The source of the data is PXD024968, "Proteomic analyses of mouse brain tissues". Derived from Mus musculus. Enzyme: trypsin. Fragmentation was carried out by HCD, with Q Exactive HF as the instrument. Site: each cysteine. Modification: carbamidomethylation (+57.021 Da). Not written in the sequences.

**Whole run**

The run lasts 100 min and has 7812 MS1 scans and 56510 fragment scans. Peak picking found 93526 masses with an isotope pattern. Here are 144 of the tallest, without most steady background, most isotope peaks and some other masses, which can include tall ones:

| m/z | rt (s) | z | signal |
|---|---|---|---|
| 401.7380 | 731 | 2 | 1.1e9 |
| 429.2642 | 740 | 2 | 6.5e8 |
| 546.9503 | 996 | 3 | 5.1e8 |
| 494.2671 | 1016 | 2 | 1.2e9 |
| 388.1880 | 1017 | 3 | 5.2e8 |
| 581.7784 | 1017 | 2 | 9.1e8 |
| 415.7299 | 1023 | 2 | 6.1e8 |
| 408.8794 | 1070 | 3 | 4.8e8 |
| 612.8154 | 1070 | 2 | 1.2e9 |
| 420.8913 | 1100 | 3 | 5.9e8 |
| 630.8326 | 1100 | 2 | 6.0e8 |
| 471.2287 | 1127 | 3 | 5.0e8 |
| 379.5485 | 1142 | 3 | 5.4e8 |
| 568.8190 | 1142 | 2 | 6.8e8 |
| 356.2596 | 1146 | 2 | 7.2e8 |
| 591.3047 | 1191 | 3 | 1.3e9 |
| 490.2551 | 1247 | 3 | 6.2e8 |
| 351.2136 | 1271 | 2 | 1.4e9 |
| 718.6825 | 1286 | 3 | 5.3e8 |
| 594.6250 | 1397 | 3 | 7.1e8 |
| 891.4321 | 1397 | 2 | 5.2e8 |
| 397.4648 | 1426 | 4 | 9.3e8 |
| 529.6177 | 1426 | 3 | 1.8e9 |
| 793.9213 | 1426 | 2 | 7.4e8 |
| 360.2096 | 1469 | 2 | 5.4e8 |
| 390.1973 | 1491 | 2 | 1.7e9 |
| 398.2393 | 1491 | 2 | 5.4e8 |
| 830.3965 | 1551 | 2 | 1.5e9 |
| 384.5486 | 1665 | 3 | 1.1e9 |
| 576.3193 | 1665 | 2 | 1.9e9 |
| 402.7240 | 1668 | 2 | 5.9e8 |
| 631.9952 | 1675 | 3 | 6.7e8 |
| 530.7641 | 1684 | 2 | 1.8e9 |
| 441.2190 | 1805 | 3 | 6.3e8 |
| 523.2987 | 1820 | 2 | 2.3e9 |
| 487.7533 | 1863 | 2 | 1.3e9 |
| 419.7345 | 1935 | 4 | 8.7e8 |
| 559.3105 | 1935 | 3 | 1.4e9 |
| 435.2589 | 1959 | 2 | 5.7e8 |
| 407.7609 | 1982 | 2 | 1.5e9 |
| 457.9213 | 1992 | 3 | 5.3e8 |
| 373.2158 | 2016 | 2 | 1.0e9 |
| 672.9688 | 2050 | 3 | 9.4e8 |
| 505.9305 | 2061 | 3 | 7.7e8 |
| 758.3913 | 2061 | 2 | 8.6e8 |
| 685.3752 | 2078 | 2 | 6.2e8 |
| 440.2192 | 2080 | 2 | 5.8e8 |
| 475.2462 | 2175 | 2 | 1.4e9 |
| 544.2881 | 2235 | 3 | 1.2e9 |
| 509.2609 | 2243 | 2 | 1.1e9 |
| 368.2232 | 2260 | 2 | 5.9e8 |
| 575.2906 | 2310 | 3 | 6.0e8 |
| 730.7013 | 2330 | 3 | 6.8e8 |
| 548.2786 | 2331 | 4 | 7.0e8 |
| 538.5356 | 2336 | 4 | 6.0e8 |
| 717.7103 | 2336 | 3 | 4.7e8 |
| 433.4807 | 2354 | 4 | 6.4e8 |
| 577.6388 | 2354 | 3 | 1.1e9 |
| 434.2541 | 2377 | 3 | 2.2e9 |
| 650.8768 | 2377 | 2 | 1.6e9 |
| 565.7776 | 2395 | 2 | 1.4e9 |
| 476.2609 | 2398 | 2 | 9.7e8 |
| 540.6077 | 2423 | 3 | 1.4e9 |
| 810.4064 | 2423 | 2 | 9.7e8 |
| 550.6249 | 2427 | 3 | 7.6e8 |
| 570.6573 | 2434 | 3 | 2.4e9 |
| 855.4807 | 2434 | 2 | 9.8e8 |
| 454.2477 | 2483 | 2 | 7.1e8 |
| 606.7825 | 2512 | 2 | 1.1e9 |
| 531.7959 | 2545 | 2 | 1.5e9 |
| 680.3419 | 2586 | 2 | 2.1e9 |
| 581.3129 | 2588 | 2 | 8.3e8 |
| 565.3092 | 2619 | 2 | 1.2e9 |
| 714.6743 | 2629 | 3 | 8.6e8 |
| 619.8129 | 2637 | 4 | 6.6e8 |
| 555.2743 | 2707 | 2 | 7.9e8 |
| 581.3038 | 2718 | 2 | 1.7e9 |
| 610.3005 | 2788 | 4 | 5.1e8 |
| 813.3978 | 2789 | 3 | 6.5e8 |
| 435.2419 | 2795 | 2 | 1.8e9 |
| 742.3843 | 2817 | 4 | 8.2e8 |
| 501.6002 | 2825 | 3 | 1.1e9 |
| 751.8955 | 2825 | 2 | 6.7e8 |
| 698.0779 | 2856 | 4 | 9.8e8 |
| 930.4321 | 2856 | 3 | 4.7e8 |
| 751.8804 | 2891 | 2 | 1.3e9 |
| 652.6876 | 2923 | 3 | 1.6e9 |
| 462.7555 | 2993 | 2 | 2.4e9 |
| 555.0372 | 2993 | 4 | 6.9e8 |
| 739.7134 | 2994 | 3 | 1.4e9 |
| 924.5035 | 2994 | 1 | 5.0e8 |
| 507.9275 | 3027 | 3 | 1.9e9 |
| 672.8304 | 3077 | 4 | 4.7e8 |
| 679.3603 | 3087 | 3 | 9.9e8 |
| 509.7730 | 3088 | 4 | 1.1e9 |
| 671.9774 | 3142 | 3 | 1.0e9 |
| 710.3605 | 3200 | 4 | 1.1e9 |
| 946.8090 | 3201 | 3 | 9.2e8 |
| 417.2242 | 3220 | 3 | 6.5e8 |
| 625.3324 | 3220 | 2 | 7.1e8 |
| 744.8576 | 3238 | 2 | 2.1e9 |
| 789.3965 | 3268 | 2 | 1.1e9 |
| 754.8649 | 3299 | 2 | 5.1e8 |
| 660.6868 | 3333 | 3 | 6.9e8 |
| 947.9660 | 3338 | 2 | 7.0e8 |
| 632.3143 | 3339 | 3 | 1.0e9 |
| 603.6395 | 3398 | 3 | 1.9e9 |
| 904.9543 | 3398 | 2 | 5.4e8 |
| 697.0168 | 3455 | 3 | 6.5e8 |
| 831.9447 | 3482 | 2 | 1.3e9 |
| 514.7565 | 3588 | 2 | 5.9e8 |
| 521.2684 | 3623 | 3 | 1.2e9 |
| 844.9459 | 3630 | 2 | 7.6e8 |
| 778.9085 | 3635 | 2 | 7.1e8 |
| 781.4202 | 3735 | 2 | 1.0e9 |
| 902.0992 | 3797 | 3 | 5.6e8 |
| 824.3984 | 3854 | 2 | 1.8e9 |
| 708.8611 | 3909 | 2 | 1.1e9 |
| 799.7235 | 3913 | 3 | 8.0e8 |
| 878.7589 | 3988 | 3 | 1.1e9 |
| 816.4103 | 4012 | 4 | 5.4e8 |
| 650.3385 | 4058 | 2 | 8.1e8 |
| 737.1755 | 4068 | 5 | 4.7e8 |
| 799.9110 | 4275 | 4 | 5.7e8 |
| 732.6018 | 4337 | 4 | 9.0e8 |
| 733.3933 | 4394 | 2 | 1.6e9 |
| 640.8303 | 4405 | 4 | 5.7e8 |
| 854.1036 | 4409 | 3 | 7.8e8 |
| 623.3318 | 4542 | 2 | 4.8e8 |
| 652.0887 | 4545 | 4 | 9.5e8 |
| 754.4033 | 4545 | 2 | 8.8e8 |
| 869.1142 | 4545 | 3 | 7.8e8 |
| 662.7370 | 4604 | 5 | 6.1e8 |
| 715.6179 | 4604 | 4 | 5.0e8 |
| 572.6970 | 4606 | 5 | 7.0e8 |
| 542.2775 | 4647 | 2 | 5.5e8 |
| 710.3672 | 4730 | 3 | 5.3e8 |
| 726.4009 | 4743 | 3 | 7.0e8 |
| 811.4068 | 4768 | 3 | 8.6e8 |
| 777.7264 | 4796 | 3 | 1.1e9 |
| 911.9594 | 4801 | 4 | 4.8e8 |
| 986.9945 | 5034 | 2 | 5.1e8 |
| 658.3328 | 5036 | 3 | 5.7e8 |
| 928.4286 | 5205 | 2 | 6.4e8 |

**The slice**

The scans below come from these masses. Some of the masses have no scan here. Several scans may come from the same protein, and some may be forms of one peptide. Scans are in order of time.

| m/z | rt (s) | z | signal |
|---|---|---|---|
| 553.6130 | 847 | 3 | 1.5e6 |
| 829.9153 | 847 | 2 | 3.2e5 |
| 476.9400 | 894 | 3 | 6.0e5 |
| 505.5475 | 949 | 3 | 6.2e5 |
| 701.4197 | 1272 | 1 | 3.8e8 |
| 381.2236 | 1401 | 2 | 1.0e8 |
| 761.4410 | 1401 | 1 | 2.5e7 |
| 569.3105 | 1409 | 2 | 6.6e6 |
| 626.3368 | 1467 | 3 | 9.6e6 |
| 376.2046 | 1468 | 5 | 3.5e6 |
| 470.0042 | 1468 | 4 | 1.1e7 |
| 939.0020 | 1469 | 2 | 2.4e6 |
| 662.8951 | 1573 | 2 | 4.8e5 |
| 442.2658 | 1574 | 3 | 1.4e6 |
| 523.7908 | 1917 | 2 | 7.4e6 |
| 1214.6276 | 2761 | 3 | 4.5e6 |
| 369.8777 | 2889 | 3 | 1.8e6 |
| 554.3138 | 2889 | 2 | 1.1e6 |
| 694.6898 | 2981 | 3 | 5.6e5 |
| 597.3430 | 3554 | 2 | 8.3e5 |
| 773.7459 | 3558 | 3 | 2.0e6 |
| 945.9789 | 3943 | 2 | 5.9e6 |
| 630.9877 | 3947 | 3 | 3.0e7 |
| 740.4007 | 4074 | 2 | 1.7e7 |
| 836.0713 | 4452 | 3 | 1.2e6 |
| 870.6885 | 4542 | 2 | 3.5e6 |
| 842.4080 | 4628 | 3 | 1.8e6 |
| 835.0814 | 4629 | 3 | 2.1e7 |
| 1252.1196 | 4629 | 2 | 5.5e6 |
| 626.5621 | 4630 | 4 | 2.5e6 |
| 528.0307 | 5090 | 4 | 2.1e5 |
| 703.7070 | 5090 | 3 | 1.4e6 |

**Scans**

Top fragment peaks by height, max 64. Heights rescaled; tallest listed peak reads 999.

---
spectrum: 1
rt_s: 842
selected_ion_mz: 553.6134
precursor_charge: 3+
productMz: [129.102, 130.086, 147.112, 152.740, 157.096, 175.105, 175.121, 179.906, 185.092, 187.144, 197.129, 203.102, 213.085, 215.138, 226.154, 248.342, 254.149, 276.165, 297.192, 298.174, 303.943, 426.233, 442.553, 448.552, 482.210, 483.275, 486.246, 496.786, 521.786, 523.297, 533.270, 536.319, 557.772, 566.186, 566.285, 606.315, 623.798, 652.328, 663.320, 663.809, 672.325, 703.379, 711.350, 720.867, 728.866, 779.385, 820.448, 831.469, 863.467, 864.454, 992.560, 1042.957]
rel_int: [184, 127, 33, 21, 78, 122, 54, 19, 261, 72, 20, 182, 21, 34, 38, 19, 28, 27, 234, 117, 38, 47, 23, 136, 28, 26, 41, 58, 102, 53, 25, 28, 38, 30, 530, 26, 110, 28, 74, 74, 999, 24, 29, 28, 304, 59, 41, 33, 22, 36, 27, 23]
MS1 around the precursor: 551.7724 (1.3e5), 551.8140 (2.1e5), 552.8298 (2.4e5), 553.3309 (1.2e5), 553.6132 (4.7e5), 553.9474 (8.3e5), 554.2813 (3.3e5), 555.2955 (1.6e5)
Ion assignments: y1 175.12 | y4 523.30 | y9 2+ 566.29 | y10 2+ 623.80 | y11 2+ 672.33 | y11 3+ 448.55 | y12 2+ 728.87 | y12 3+ 486.25 | y13 2+ 779.39 | b2 203.10 | y9-NH3 2+ 557.77 | y11-H2O 2+ 663.32 | y11-NH3 2+ 663.81 | b2-H2O 185.09 | b3-H2O 298.17 | a2 175.11 | internal-TL-CO 187.14 | internal-TL-H2O 197.13 | internal-PD 213.09 | internal-TL 215.14
Peptide call: TTLPDGHREEGKYR
Probability: 99%
Other possibilities: none

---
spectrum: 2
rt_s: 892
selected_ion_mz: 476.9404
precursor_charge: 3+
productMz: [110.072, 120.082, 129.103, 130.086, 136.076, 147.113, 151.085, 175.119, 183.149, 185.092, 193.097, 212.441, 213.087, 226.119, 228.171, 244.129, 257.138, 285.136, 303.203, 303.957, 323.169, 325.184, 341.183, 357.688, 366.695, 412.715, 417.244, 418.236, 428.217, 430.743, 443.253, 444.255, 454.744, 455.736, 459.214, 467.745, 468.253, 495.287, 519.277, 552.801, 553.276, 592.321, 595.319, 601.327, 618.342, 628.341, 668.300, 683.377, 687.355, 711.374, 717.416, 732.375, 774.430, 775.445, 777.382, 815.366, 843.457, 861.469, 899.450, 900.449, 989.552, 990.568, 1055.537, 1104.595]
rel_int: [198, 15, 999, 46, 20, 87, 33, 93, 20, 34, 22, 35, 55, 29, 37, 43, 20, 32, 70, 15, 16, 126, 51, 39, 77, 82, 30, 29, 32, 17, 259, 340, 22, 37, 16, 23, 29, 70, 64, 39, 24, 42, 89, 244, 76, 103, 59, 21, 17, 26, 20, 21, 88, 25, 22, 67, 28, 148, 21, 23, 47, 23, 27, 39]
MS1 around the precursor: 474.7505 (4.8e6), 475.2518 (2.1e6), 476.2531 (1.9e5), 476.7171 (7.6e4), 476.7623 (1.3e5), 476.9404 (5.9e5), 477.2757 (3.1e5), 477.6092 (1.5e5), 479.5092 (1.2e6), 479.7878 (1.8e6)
Ion assignments: y1 147.11 | y3 303.20 | y4 418.24 | y5 519.28 | y6 618.34 | y7 717.42 | y8 774.43 | y9 861.47 | y10 989.55 | y10 2+ 495.29 | y11 1104.60 | y11 2+ 552.80 | y12 2+ 601.33 | b2 228.17 | b12 2+ 592.32 | y1-H2O 129.10 | y1-NH3 130.09 | y9-H2O 843.46 | internal-SGV-H2O 226.12 | internal-SGV 244.13 | internal-KPD 341.18 | internal-PDKS 428.22
Peptide call: VKPDKSGVVTDGVK
Probability: 99%
Other possibilities: none

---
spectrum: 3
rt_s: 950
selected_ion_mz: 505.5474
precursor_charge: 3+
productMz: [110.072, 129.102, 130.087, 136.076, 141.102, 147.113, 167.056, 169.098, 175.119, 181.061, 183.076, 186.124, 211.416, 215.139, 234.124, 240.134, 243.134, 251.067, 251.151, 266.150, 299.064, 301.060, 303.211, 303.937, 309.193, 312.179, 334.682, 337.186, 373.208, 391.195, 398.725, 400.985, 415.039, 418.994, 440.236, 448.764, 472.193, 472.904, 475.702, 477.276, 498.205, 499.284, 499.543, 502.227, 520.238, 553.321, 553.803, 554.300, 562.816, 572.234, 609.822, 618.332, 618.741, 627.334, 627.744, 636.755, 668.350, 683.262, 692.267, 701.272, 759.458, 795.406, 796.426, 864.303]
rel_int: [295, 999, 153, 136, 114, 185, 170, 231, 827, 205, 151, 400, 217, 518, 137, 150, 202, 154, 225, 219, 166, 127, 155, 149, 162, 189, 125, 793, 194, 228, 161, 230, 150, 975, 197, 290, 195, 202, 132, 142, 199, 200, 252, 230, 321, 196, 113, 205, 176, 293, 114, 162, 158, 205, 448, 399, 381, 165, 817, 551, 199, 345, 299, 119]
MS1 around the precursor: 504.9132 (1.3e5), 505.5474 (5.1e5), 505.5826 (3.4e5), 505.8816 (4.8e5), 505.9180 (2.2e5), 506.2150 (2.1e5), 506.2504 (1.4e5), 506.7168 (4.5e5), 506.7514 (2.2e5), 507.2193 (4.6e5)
Ion assignments: y1 175.12 | y3 391.20 | y4 520.24 | y10 2+ 572.23 | y11 2+ 636.76 | y12 2+ 701.27 | b2 243.13 | b9 2+ 498.21 | y4-H2O 502.23 | y11-H2O 2+ 627.74 | y12-H2O 2+ 692.27 | a2 215.14 | parent-H2O 3+ 499.54
Peptide call: LEEAEKAADESER + a calcium ion in place of two protons (+37.947 Da) (site open)
Probability: 90%
Other possibilities: none

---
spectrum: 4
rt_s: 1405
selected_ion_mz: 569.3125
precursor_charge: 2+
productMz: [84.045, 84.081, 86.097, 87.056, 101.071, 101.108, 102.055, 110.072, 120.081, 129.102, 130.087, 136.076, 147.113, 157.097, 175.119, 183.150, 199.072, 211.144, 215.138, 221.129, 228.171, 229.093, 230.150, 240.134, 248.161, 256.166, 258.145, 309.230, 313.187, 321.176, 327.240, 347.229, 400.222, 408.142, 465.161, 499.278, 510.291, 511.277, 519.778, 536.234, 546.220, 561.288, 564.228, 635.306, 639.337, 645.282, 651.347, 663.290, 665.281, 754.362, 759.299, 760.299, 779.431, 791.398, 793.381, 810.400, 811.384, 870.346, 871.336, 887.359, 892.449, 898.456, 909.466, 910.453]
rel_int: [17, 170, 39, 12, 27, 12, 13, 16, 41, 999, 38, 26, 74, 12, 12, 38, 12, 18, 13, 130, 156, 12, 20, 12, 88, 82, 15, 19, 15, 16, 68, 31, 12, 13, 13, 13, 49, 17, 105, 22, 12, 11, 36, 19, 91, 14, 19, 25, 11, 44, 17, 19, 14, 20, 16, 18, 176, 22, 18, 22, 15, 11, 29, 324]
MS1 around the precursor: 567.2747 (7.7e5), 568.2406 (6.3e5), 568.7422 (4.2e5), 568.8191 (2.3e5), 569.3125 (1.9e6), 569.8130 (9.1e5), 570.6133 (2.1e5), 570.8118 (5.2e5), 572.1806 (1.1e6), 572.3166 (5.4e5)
Ion assignments: y1 147.11 | y2 248.16 | y5 639.34 | b4 499.28 | y1-H2O 129.10 | y1-NH3 130.09 | y2-H2O 230.15 | b2-NH3 240.13 | a1 101.11 | Imm-E-H2O 84.05 | Imm-K-NH3 84.08 | Imm-L/I 86.10 | Imm-Q 101.07 | Imm-E 102.06 | Imm-Y 136.08
Peptide call: KQLEDYLTK
Probability: 50%
Other possibilities: none

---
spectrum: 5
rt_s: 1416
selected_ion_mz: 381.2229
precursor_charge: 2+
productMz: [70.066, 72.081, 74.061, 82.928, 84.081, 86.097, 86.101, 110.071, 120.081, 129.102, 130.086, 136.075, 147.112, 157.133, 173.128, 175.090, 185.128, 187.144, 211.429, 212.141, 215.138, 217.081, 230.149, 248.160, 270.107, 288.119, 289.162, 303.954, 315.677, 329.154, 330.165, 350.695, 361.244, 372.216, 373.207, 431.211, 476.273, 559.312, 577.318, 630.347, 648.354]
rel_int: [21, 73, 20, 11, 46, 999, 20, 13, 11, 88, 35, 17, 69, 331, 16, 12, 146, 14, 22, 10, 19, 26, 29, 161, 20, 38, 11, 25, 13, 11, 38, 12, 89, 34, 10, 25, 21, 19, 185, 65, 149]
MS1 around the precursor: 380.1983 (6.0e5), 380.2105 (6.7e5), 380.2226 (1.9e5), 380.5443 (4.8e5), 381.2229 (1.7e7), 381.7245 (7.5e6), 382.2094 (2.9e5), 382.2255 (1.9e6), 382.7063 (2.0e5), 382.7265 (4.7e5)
Ion assignments: y1 147.11 | y2 248.16 | y3 361.24 | y4 476.27 | y5 577.32 | y5 2+ 289.16 | y6 648.35 | b2 185.13 | y1-H2O 129.10 | y1-NH3 130.09 | y2-H2O 230.15 | y5-H2O 559.31 | y6-H2O 630.35 | y6-H2O 2+ 315.68 | a2 157.13 | parent-H2O 2+ 372.22 | internal-LT-CO 187.14 | internal-LT 215.14 | internal-TD 217.08 | internal-ATD-H2O 270.11 | internal-ATD 288.12 | internal-TDL 330.17 | internal-TDLT 431.21 | Imm-T 74.06 | Imm-K-NH3 84.08 | Imm-L/I 86.10
Peptide call: LATDLTK
Probability: 99%
Other possibilities: none

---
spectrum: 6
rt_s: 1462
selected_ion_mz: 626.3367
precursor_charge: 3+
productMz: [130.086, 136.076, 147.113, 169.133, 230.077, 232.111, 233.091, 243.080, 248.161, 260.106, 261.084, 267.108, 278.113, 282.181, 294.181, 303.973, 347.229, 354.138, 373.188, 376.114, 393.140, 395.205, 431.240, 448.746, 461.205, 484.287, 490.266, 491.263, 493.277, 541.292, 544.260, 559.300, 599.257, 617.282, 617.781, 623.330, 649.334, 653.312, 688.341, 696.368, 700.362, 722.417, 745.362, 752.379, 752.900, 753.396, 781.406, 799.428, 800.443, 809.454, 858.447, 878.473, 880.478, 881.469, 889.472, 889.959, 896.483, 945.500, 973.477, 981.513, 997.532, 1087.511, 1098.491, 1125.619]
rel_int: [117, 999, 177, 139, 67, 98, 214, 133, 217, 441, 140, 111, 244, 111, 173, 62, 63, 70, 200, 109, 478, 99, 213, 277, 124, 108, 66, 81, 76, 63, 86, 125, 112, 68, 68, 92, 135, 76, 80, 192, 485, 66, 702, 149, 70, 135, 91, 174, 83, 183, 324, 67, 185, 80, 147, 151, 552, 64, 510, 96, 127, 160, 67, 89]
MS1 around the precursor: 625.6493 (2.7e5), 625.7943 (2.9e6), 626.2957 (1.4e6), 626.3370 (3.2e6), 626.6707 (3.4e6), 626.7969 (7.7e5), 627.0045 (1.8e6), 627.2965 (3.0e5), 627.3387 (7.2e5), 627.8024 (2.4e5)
Ion assignments: y1 147.11 | y2 248.16 | y3 347.23 | y4 484.29 | y6 700.36 | y7 799.43 | y8 896.48 | y8 2+ 448.75 | y9 997.53 | y10 1125.62 | y12 2+ 696.37 | y14 2+ 809.45 | y15 2+ 889.47 | b2 260.11 | b3 373.19 | b5 623.33 | b6 752.38 | b7 880.48 | b8 981.51 | b8 2+ 491.26 | y1-NH3 130.09 | y8-H2O 878.47 | y9-H2O 2+ 490.27 | y14-H2O 2+ 800.44 | a2 232.11 | internal-HE 267.11 | internal-SEH 354.14 | internal-HEK 395.21 | internal-LLHE 493.28 | internal-PVSEHV 649.33
Peptide call: VCLLHEKTPVSEHVTK
Probability: 99%
Other possibilities: none

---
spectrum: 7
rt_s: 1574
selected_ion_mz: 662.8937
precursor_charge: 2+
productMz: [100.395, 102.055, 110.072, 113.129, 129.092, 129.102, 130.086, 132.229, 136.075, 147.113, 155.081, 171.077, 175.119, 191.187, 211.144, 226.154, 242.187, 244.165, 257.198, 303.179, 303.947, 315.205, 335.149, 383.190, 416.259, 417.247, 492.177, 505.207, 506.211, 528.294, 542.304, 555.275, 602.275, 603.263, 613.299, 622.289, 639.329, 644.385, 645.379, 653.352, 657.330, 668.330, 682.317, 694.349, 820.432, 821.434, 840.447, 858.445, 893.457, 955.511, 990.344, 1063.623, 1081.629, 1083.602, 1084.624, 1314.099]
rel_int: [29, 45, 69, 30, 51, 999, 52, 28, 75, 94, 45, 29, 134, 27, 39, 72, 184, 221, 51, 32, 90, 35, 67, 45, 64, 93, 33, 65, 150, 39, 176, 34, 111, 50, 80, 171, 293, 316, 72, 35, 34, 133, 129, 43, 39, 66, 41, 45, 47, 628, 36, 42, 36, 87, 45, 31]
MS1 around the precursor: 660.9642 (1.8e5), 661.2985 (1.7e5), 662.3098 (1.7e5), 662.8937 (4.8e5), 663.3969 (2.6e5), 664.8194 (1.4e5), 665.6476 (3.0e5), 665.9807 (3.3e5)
Ion assignments: y1 147.11 | y2 244.17 | y3 315.21 | y8 858.45 | y9 955.51 | y10 1083.60 | y10 2+ 542.30 | b2 242.19 | b10 1081.63 | y1-H2O 129.10 | y1-NH3 130.09 | y2-H2O 226.15 | y8-H2O 840.45 | b10-H2O 1063.62
Peptide call: LKKPDVDITAPK
Probability: 99%
Other possibilities: none

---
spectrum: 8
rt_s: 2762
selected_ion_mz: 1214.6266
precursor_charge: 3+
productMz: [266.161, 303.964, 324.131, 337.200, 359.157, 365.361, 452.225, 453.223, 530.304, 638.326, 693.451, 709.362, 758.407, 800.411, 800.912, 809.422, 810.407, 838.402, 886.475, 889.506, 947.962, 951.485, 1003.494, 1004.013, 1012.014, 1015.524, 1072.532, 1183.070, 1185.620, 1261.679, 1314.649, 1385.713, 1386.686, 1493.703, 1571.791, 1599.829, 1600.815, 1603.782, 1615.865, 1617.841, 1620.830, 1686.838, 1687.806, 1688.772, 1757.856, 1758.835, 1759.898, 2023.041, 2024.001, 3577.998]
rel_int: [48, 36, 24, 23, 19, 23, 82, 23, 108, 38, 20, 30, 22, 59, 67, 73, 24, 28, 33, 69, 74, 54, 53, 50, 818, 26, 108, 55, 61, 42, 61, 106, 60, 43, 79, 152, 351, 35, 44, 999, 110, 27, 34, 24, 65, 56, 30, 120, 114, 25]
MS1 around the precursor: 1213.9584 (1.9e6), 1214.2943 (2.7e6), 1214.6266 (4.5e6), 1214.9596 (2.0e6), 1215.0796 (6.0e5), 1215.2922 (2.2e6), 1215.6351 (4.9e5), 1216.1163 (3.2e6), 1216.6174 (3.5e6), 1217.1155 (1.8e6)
Ion assignments: no ion series assigned
Peptide call: none found

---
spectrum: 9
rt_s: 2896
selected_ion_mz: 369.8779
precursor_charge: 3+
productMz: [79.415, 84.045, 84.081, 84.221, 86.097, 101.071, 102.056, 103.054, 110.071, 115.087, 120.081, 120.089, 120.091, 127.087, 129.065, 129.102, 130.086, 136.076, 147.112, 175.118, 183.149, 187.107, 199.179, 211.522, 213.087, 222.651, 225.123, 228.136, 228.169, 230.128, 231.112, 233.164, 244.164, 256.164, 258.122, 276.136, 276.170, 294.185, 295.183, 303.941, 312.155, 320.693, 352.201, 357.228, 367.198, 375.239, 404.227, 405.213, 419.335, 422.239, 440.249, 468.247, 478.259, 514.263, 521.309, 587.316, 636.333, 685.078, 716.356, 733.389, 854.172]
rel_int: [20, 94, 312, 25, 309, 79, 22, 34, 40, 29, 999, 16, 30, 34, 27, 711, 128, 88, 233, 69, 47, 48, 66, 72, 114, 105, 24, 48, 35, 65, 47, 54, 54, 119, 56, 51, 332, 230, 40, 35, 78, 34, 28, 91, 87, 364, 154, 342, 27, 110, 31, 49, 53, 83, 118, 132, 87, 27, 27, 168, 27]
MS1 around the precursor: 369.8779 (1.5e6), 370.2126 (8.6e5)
Ion assignments: y1 147.11 | y2 294.19 | y3 422.24 | y4 521.31 | y5 636.33 | y6 733.39 | y6 2+ 367.20 | b2 276.17 | b3 375.24 | b5 587.32 | y1-H2O 129.10 | y1-NH3 130.09 | y3-H2O 404.23 | y3-NH3 405.21 | y6-NH3 716.36 | b3-H2O 357.23 | b4-NH3 2+ 228.14 | internal-PD 213.09 | internal-KV 228.17 | internal-QF 276.14 | internal-VPD 312.16 | internal-KVPD 440.25 | Imm-Q-NH3 84.05 | Imm-K-NH3 84.08 | Imm-Q 101.07 | Imm-F 120.08
Peptide call: FKVPDVQFK
Probability: 99%
Other possibilities: none

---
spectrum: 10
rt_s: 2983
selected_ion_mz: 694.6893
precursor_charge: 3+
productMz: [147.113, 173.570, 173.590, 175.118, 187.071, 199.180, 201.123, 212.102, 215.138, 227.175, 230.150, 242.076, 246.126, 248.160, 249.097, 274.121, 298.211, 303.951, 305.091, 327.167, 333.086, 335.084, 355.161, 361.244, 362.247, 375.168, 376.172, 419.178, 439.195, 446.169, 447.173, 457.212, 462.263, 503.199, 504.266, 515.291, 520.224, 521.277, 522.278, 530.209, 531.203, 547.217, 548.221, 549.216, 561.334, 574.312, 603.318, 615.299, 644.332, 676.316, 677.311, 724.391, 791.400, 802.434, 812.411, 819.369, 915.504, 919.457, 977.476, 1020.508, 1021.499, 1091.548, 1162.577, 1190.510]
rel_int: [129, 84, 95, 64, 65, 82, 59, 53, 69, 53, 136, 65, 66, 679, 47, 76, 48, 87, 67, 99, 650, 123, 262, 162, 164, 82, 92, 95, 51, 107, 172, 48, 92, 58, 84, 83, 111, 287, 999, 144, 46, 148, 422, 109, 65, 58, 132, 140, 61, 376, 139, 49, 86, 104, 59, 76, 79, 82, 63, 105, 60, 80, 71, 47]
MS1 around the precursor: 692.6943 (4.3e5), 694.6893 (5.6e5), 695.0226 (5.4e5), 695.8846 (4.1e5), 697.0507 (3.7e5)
Ion assignments: y1 147.11 | y6 574.31 | y8 802.43 | y9 915.50 | b2-NH3 249.10
Peptide call: HQATGELDDAKIIDGLAGEK isolated at M+1
Probability: 50%
Other possibilities: none

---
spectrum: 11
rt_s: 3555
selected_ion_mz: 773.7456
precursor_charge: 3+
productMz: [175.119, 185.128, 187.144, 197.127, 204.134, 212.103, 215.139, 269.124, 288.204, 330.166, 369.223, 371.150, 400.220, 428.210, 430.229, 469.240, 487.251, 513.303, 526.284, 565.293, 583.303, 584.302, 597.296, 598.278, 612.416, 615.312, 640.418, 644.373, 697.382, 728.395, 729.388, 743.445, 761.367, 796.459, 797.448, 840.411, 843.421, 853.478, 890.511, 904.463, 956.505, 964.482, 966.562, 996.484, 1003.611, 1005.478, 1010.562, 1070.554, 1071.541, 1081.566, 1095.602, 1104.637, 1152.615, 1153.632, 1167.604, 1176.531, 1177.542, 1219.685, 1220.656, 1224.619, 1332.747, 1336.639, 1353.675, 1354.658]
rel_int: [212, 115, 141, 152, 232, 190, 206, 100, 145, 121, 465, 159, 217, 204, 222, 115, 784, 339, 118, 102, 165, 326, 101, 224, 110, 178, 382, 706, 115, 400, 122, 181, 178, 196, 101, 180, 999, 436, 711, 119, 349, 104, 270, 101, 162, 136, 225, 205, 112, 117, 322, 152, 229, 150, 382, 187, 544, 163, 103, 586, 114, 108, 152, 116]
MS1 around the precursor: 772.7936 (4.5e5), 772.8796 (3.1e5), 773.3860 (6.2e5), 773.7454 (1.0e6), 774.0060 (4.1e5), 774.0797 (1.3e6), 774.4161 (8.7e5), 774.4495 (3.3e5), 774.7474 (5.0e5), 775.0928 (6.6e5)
Ion assignments: y2 204.13 | y4 430.23 | y5 487.25 | y6 615.31 | y7 728.40 | y8 843.42 | y9 956.51 | y10 1070.55 | y11 1167.60 | y11 2+ 584.30 | y12 1224.62 | y13 1353.68 | b5 513.30 | b7 697.38 | b8 796.46 | b9 853.48 | b10 966.56 | b11 1095.60 | b12 1152.62 | y5-H2O 469.24 | y6-H2O 597.30 | y6-NH3 598.28 | y13-NH3 1336.64 | internal-VP 197.13 | internal-PN 212.10 | internal-GPN 269.12 | internal-KGDV 400.22
Peptide call: IKGDVPSVGLEGPNIDLQGPEGK
Probability: 99%
Other possibilities: none
Probable co-eluting peptide: LTLDTIFVPNTGKK, charge 2, m/z 773.95; its peaks: b2 215.14 | y6 644.37 | y7 743.45 | y8 890.51 | y10 1104.64 | y12 1332.75

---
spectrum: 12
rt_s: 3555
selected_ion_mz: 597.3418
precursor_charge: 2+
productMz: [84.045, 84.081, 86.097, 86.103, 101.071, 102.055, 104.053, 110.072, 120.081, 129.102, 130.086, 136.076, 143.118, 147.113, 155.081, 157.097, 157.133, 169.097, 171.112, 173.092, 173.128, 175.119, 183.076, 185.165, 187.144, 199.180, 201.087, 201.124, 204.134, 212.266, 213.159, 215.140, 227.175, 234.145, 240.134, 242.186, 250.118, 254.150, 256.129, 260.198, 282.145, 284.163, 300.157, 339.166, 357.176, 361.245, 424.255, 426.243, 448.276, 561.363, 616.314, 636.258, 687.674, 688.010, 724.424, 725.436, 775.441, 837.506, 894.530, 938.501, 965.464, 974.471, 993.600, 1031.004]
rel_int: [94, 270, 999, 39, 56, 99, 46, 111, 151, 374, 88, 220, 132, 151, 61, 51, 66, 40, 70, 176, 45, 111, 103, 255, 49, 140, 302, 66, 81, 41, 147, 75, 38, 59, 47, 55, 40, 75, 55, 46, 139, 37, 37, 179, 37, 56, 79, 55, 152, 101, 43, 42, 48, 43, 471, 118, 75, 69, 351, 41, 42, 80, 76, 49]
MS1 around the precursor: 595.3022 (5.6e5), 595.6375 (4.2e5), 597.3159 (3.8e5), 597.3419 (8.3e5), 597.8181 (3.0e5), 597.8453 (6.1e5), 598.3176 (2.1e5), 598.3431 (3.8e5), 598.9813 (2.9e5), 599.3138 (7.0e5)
Ion assignments: y1 147.11 | y2 260.20 | y3 361.25 | y4 448.28 | y5 561.36 | y6 724.42 | y7 837.51 | y8 894.53 | y9 993.60 | b2 201.09 | b3 300.16 | b4 357.18 | y1-H2O 129.10 | y1-NH3 130.09 | y2-H2O 242.19 | b2-H2O 183.08 | b3-H2O 282.15 | b4-H2O 339.17 | a1 102.06 | a2 173.09 | internal-AV-CO 143.12 | internal-VG 157.10 | internal-AV 171.11 | internal-IS-CO 173.13 | internal-TL-CO 187.14 | internal-IS 201.12 | internal-TL 215.14 | Imm-E-H2O 84.05 | Imm-K-NH3 84.08 | Imm-L/I 86.10 | Imm-Y 136.08
Peptide call: EAVGIYISTLK
Probability: 99%
Other possibilities: none

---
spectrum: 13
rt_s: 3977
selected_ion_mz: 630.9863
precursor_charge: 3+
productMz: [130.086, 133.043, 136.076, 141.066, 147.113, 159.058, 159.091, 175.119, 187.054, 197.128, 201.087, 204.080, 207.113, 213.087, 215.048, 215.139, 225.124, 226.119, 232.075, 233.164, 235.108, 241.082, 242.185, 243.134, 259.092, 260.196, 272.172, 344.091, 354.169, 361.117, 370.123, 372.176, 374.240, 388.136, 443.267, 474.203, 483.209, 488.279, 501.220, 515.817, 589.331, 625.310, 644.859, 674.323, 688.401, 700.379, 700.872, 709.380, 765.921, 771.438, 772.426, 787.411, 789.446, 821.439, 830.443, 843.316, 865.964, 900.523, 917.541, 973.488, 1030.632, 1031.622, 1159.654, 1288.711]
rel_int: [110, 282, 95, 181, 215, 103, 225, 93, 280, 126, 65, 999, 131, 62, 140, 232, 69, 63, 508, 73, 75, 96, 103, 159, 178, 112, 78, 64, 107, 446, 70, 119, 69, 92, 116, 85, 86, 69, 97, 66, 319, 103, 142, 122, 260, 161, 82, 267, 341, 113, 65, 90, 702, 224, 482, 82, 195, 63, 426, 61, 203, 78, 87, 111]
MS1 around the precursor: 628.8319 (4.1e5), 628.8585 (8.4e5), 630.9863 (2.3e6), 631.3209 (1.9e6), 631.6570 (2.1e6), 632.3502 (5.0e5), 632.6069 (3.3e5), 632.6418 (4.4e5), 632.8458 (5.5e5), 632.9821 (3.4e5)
Ion assignments: y1 147.11 | y2 260.20 | y3 374.24 | y4 488.28 | y5 589.33 | y6 688.40 | y7 789.45 | y8 917.54 | y9 1030.63 | y9 2+ 515.82 | y11 1288.71 | y11 2+ 644.86 | y12 2+ 709.38 | y13 2+ 765.92 | y14 2+ 830.44 | y15 2+ 865.96 | b2 232.08 | b3 361.12 | b4 474.20 | y1-NH3 130.09 | y2-H2O 242.19 | y7-H2O 771.44 | y7-NH3 772.43 | y8-NH3 900.52 | y12-H2O 2+ 700.38 | y12-NH3 2+ 700.87 | y14-H2O 2+ 821.44 | b7-H2O 843.32 | a1 133.04 | a2 204.08 | parent-NH3 3+ 625.31 | internal-AE 201.09 | internal-EL-CO 215.14 | internal-EL-H2O 225.12 | internal-EE-H2O 241.08 | internal-EL 243.13 | internal-EE 259.09 | internal-ELE-H2O 354.17 | internal-EEE-H2O 370.12 | internal-ELE 372.18 | internal-EEE 388.14 | internal-ELEE 501.22
Peptide call: CAELEEELKTVTNNLK
Probability: 99%
Other possibilities: none

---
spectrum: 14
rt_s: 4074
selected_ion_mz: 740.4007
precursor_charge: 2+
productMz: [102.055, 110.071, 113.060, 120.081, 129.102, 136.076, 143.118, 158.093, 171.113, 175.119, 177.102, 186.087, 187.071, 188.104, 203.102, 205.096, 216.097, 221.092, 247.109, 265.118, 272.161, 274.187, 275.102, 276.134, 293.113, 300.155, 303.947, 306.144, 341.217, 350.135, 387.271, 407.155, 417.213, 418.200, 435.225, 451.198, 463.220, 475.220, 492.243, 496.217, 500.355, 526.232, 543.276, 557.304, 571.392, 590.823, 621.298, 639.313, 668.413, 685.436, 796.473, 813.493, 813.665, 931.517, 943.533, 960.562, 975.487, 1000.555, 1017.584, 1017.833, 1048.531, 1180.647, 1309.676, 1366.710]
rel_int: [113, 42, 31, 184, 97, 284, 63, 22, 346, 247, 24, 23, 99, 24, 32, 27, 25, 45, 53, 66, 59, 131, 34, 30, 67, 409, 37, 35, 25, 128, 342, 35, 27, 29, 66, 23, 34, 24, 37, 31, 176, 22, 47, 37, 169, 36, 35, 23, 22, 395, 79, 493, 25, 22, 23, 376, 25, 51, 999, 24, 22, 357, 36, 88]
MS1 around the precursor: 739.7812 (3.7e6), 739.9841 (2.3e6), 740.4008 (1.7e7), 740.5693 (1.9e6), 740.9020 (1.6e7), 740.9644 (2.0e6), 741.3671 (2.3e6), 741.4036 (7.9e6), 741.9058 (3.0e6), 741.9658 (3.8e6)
Ion assignments: y1 175.12 | y2 274.19 | y3 387.27 | y4 500.36 | y5 571.39 | y6 685.44 | y7 813.49 | y8 960.56 | y9 1017.58 | y10 1180.65 | y10 2+ 590.82 | y12 1366.71 | b2 171.11 | b3 300.16 | b4 463.22 | y1-NH3 158.09 | y6-NH3 668.41 | y7-NH3 796.47 | y8-NH3 943.53 | y9-NH3 1000.56 | a2 143.12 | a3 272.16 | a4 435.23 | internal-GF-CO 177.10 | internal-NA 186.09 | internal-GE 187.07 | internal-GF 205.10 | internal-YG 221.09 | internal-EY-CO 265.12 | internal-EY-H2O 275.10 | internal-FQ 276.13 | internal-EY 293.11 | internal-GEY 350.14 | internal-GEYG 407.16 | internal-YGFQ 496.22 | Imm-E 102.06 | Imm-F 120.08 | Imm-Y 136.08
Peptide call: LGEYGFQNAILVR
Probability: 99%
Other possibilities: none

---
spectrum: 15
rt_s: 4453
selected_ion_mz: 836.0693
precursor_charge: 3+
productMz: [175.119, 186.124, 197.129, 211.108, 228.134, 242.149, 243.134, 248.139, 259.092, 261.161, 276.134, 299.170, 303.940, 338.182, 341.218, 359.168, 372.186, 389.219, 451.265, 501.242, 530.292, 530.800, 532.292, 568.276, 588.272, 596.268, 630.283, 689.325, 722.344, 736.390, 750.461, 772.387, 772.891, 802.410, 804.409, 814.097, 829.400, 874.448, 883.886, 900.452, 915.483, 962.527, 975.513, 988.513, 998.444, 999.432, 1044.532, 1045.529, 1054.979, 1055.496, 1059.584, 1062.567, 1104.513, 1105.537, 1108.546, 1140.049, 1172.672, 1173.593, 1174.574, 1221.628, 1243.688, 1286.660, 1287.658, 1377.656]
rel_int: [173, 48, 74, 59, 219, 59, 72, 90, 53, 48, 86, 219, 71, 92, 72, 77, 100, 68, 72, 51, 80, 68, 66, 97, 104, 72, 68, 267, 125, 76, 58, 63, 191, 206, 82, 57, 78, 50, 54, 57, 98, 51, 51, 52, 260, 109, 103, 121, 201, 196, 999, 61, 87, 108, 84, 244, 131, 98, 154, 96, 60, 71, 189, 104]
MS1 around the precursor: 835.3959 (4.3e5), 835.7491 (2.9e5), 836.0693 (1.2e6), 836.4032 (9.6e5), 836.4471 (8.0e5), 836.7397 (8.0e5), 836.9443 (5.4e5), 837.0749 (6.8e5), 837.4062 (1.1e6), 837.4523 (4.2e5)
Ion assignments: y1 175.12 | y4 532.29 | y11 1377.66 | y11 2+ 689.33 | y14 2+ 883.89 | y16 2+ 998.44 | y17 2+ 1054.98 | y18 2+ 1104.51 | y19 2+ 1140.05 | b2 228.13 | b3 299.17 | y5-NH3 630.28 | b2-NH3 211.11
Peptide call: VQAVITQMEEVCQTIEDNSRR
Probability: 90%
Other possibilities: none

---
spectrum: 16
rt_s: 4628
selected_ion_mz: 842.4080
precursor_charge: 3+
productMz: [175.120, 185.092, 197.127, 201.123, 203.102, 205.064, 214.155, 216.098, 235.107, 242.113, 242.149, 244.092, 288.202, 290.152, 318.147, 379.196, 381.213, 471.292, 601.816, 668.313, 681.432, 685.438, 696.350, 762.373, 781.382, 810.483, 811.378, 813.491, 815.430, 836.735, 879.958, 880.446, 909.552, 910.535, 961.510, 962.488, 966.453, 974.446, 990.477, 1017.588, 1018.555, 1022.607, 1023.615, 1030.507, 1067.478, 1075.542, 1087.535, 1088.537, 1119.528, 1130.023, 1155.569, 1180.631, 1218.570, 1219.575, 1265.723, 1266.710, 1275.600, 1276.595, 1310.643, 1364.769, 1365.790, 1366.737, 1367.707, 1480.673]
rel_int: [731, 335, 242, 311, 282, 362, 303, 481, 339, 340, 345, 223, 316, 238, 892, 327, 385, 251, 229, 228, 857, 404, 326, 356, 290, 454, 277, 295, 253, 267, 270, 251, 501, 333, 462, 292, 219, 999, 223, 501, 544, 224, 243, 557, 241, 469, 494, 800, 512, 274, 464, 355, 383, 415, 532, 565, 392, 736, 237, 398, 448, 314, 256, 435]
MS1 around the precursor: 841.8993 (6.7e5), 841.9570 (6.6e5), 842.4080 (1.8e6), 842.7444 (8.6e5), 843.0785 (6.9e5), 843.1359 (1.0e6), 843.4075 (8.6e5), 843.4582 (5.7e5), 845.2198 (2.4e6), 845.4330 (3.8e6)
Relative to scan 14, this peptide measures about 1045.42 Da heavier. Recurring here: that scan's y1, y6, y7, y9 and y10.
Ion assignments: y1 175.12 | y6 685.44 | y7 813.49 | y9 1017.59 | y10 1180.63 | y14 2+ 815.43 | y15 2+ 879.96 | y16 2+ 961.51 | y18 2+ 1075.54 | y19 2+ 1155.57 | b2 216.10 | b9-H2O 1119.53 | parent-NH3 3+ 836.74
Peptide call: TNCDLYEKLGEYGFQNAILVR + a sodium ion in place of a proton (+21.982 Da) (site open)
Probability: 90%
Other possibilities: none

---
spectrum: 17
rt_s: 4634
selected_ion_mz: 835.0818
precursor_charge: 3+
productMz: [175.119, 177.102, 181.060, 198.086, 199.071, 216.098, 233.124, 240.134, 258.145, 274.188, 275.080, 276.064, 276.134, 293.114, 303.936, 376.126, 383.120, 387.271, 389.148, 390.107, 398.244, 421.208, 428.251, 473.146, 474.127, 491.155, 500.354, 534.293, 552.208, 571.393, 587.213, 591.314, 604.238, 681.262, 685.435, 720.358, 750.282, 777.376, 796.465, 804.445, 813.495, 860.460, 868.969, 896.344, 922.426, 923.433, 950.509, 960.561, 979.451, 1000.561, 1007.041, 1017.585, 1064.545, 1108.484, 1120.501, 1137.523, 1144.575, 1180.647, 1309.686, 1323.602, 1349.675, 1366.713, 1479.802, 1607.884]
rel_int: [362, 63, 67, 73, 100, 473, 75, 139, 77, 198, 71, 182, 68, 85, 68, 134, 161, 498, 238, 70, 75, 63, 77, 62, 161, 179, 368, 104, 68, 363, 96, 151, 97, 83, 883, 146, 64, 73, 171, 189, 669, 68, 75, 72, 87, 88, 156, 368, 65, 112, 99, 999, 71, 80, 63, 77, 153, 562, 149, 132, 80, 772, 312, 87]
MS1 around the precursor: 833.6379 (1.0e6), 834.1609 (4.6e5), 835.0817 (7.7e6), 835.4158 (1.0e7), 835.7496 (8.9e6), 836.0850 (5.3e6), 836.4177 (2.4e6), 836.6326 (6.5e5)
Compared with scan 16, the neutral mass is about 21.98 Da lighter. Recurring here: that scan's b2, y1, y6, y7, y9 and y10. Shifted by that mass, divided by the ion's charge: that scan's y14 2+ to 804.45, y15 2+ to 868.97, y16 2+ to 950.51, y18 2+ to 1064.55, y19 2+ to 1144.58.
Ion assignments: y1 175.12 | y2 274.19 | y3 387.27 | y4 500.35 | y5 571.39 | y6 685.44 | y7 813.50 | y8 960.56 | y9 1017.59 | y10 1180.65 | y11 1309.69 | y12 1366.71 | y13 1479.80 | y14 1607.88 | y14 2+ 804.45 | y15 2+ 868.97 | y16 2+ 950.51 | y17 2+ 1007.04 | y18 2+ 1064.55 | y19 2+ 1144.58 | b2 216.10 | b3 376.13 | b4 491.16 | b5 604.24 | b7 896.34 | b9 1137.52 | y7-NH3 796.47 | y9-NH3 1000.56 | y12-NH3 1349.68 | y15-NH3 2+ 860.46 | b2-H2O 198.09 | b2-NH3 199.07 | b4-H2O 473.15 | b4-NH3 474.13 | b5-NH3 587.21 | b6-NH3 750.28 | b9-NH3 1120.50 | internal-EK-H2O 240.13 | internal-EK 258.15 | internal-NC 275.08 | internal-CD 276.06 | internal-FQ 276.13 | internal-YE 293.11 | internal-CDL 389.15 | internal-NCD 390.11 | internal-YEK 421.21 | internal-EKLG 428.25 | internal-LYEK 534.29 | internal-CDLY 552.21
Peptide call: TNCDLYEKLGEYGFQNAILVR
Probability: 99%
Other possibilities: none

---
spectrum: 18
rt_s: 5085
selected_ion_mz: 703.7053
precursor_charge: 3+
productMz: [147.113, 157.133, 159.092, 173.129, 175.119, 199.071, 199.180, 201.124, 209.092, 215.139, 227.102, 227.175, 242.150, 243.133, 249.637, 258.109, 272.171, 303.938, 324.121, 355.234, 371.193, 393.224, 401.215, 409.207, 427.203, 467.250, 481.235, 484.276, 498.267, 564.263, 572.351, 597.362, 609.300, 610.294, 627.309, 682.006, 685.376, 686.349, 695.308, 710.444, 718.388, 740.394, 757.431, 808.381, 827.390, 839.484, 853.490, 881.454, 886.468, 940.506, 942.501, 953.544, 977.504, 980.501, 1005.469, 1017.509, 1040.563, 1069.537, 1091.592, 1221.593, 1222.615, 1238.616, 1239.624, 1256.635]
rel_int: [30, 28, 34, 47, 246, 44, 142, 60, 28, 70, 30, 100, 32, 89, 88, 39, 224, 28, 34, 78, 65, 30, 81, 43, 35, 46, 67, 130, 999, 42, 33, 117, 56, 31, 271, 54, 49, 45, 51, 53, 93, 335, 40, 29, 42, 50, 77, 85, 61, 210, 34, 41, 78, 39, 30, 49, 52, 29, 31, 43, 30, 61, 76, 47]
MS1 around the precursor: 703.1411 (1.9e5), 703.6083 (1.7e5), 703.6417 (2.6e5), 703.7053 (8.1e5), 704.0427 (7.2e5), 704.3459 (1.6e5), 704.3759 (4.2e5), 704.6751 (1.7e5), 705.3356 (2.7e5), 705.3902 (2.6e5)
Ion assignments: y1 175.12 | y3 401.22 | y4 498.27 | y4 2+ 249.64 | y5 627.31 | y6 740.39 | y8 940.51 | b2 227.18 | b3 355.23 | b4 484.28 | b5 597.36 | b6 710.44 | b7 839.48 | b9 1040.56 | b11 1256.64 | y4-NH3 481.24 | y5-H2O 609.30 | b4-NH3 467.25 | b11-H2O 1238.62 | a2 199.18 | internal-SL-CO 173.13 | internal-SL 201.12 | internal-EP-H2O 209.09 | internal-EI-CO 215.14 | internal-EP 227.10 | internal-LQ 242.15 | internal-EI 243.13 | internal-QE 258.11 | internal-LQE 371.19 | b11-H2O isotope 1239.62
Peptide call: LLQEILENSESLLEPPER
Probability: 99%
Other possibilities: none

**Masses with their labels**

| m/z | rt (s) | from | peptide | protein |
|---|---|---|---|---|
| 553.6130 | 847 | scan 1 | TTLPDGHREEGKYR | Jph2 |
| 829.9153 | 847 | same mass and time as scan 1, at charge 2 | TTLPDGHREEGKYR | Jph2 |
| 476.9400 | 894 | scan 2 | VKPDKSGVVTDGVK | Etfb |
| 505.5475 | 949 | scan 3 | LEEAEKAADESER, carrying a calcium ion in place of two protons (+37.947 Da) at an undetermined site | Tpm1 (or a close relative) |
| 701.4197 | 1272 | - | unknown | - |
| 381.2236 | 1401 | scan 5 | LATDLTK | Alb |
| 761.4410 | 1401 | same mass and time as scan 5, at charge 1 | LATDLTK | Alb |
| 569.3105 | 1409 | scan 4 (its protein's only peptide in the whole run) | KQLEDYLTK (uncertain) | Pld1, if the peptide is right (rests on one peptide) |
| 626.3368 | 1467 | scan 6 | VCLLHEKTPVSEHVTK | Alb |
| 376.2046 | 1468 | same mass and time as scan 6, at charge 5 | VCLLHEKTPVSEHVTK | Alb |
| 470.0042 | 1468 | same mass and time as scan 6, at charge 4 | VCLLHEKTPVSEHVTK | Alb |
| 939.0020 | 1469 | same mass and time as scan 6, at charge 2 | VCLLHEKTPVSEHVTK | Alb |
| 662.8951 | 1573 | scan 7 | LKKPDVDITAPK | Ahnak |
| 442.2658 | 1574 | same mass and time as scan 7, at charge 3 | LKKPDVDITAPK | Ahnak |
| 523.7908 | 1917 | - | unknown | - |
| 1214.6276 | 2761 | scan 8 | unknown | - |
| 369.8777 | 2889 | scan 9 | FKVPDVQFK | Ahnak |
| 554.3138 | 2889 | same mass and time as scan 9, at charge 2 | FKVPDVQFK | Ahnak |
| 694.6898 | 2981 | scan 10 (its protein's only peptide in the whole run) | HQATGELDDAKIIDGLAGEK isolated at M+1 (uncertain) | Vwa8, if the peptide is right (rests on one peptide) |
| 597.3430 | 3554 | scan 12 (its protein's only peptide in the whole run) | EAVGIYISTLK | Ahsa1 (rests on one peptide) |
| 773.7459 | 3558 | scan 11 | IKGDVPSVGLEGPNIDLQGPEGK | Ahnak |
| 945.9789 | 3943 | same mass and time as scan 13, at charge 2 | CAELEEELKTVTNNLK | Tpm1 |
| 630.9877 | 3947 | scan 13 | CAELEEELKTVTNNLK | Tpm1 |
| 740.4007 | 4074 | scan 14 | LGEYGFQNAILVR | Alb |
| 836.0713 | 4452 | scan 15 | VQAVITQMEEVCQTIEDNSRR | Trim54 |
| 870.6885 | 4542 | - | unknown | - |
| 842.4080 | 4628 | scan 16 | TNCDLYEKLGEYGFQNAILVR with a sodium ion in place of a proton (+21.982 Da); the site is not settled | Alb |
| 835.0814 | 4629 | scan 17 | TNCDLYEKLGEYGFQNAILVR | Alb |
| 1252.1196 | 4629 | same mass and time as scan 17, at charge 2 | TNCDLYEKLGEYGFQNAILVR | Alb |
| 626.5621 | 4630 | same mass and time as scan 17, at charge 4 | TNCDLYEKLGEYGFQNAILVR | Alb |
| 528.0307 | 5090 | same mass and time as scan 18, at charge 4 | LLQEILENSESLLEPPER | Jph2 |
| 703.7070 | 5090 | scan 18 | LLQEILENSESLLEPPER | Jph2 |

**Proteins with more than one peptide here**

- Scans 1 and 18: 2 peptides of Junctophilin-2 (Jph2, Q9ET78). These scans cover residues 323-336 and 432-449 of its 696 residues.
- Scans 3 and 13: 2 peptides of Tropomyosin alpha-1 chain (Tpm1, P58771). These scans cover residues 113-125 and 190-205 of its 284 residues. 1 of the peptides could also come from a close relative.
- Scans 5, 6, 14, 16 and 17: 4 peptides of Albumin (Alb, P07724). These scans cover residues 258-264, 414-434 and 484-499 of its 608 residues.
- Scans 7, 9 and 11: 3 peptides of AHNAK nucleoprotein (Ahnak, E9Q616). These scans cover residues 3101-3112, 4285-4293 and 4988-5010 of its 5656 residues.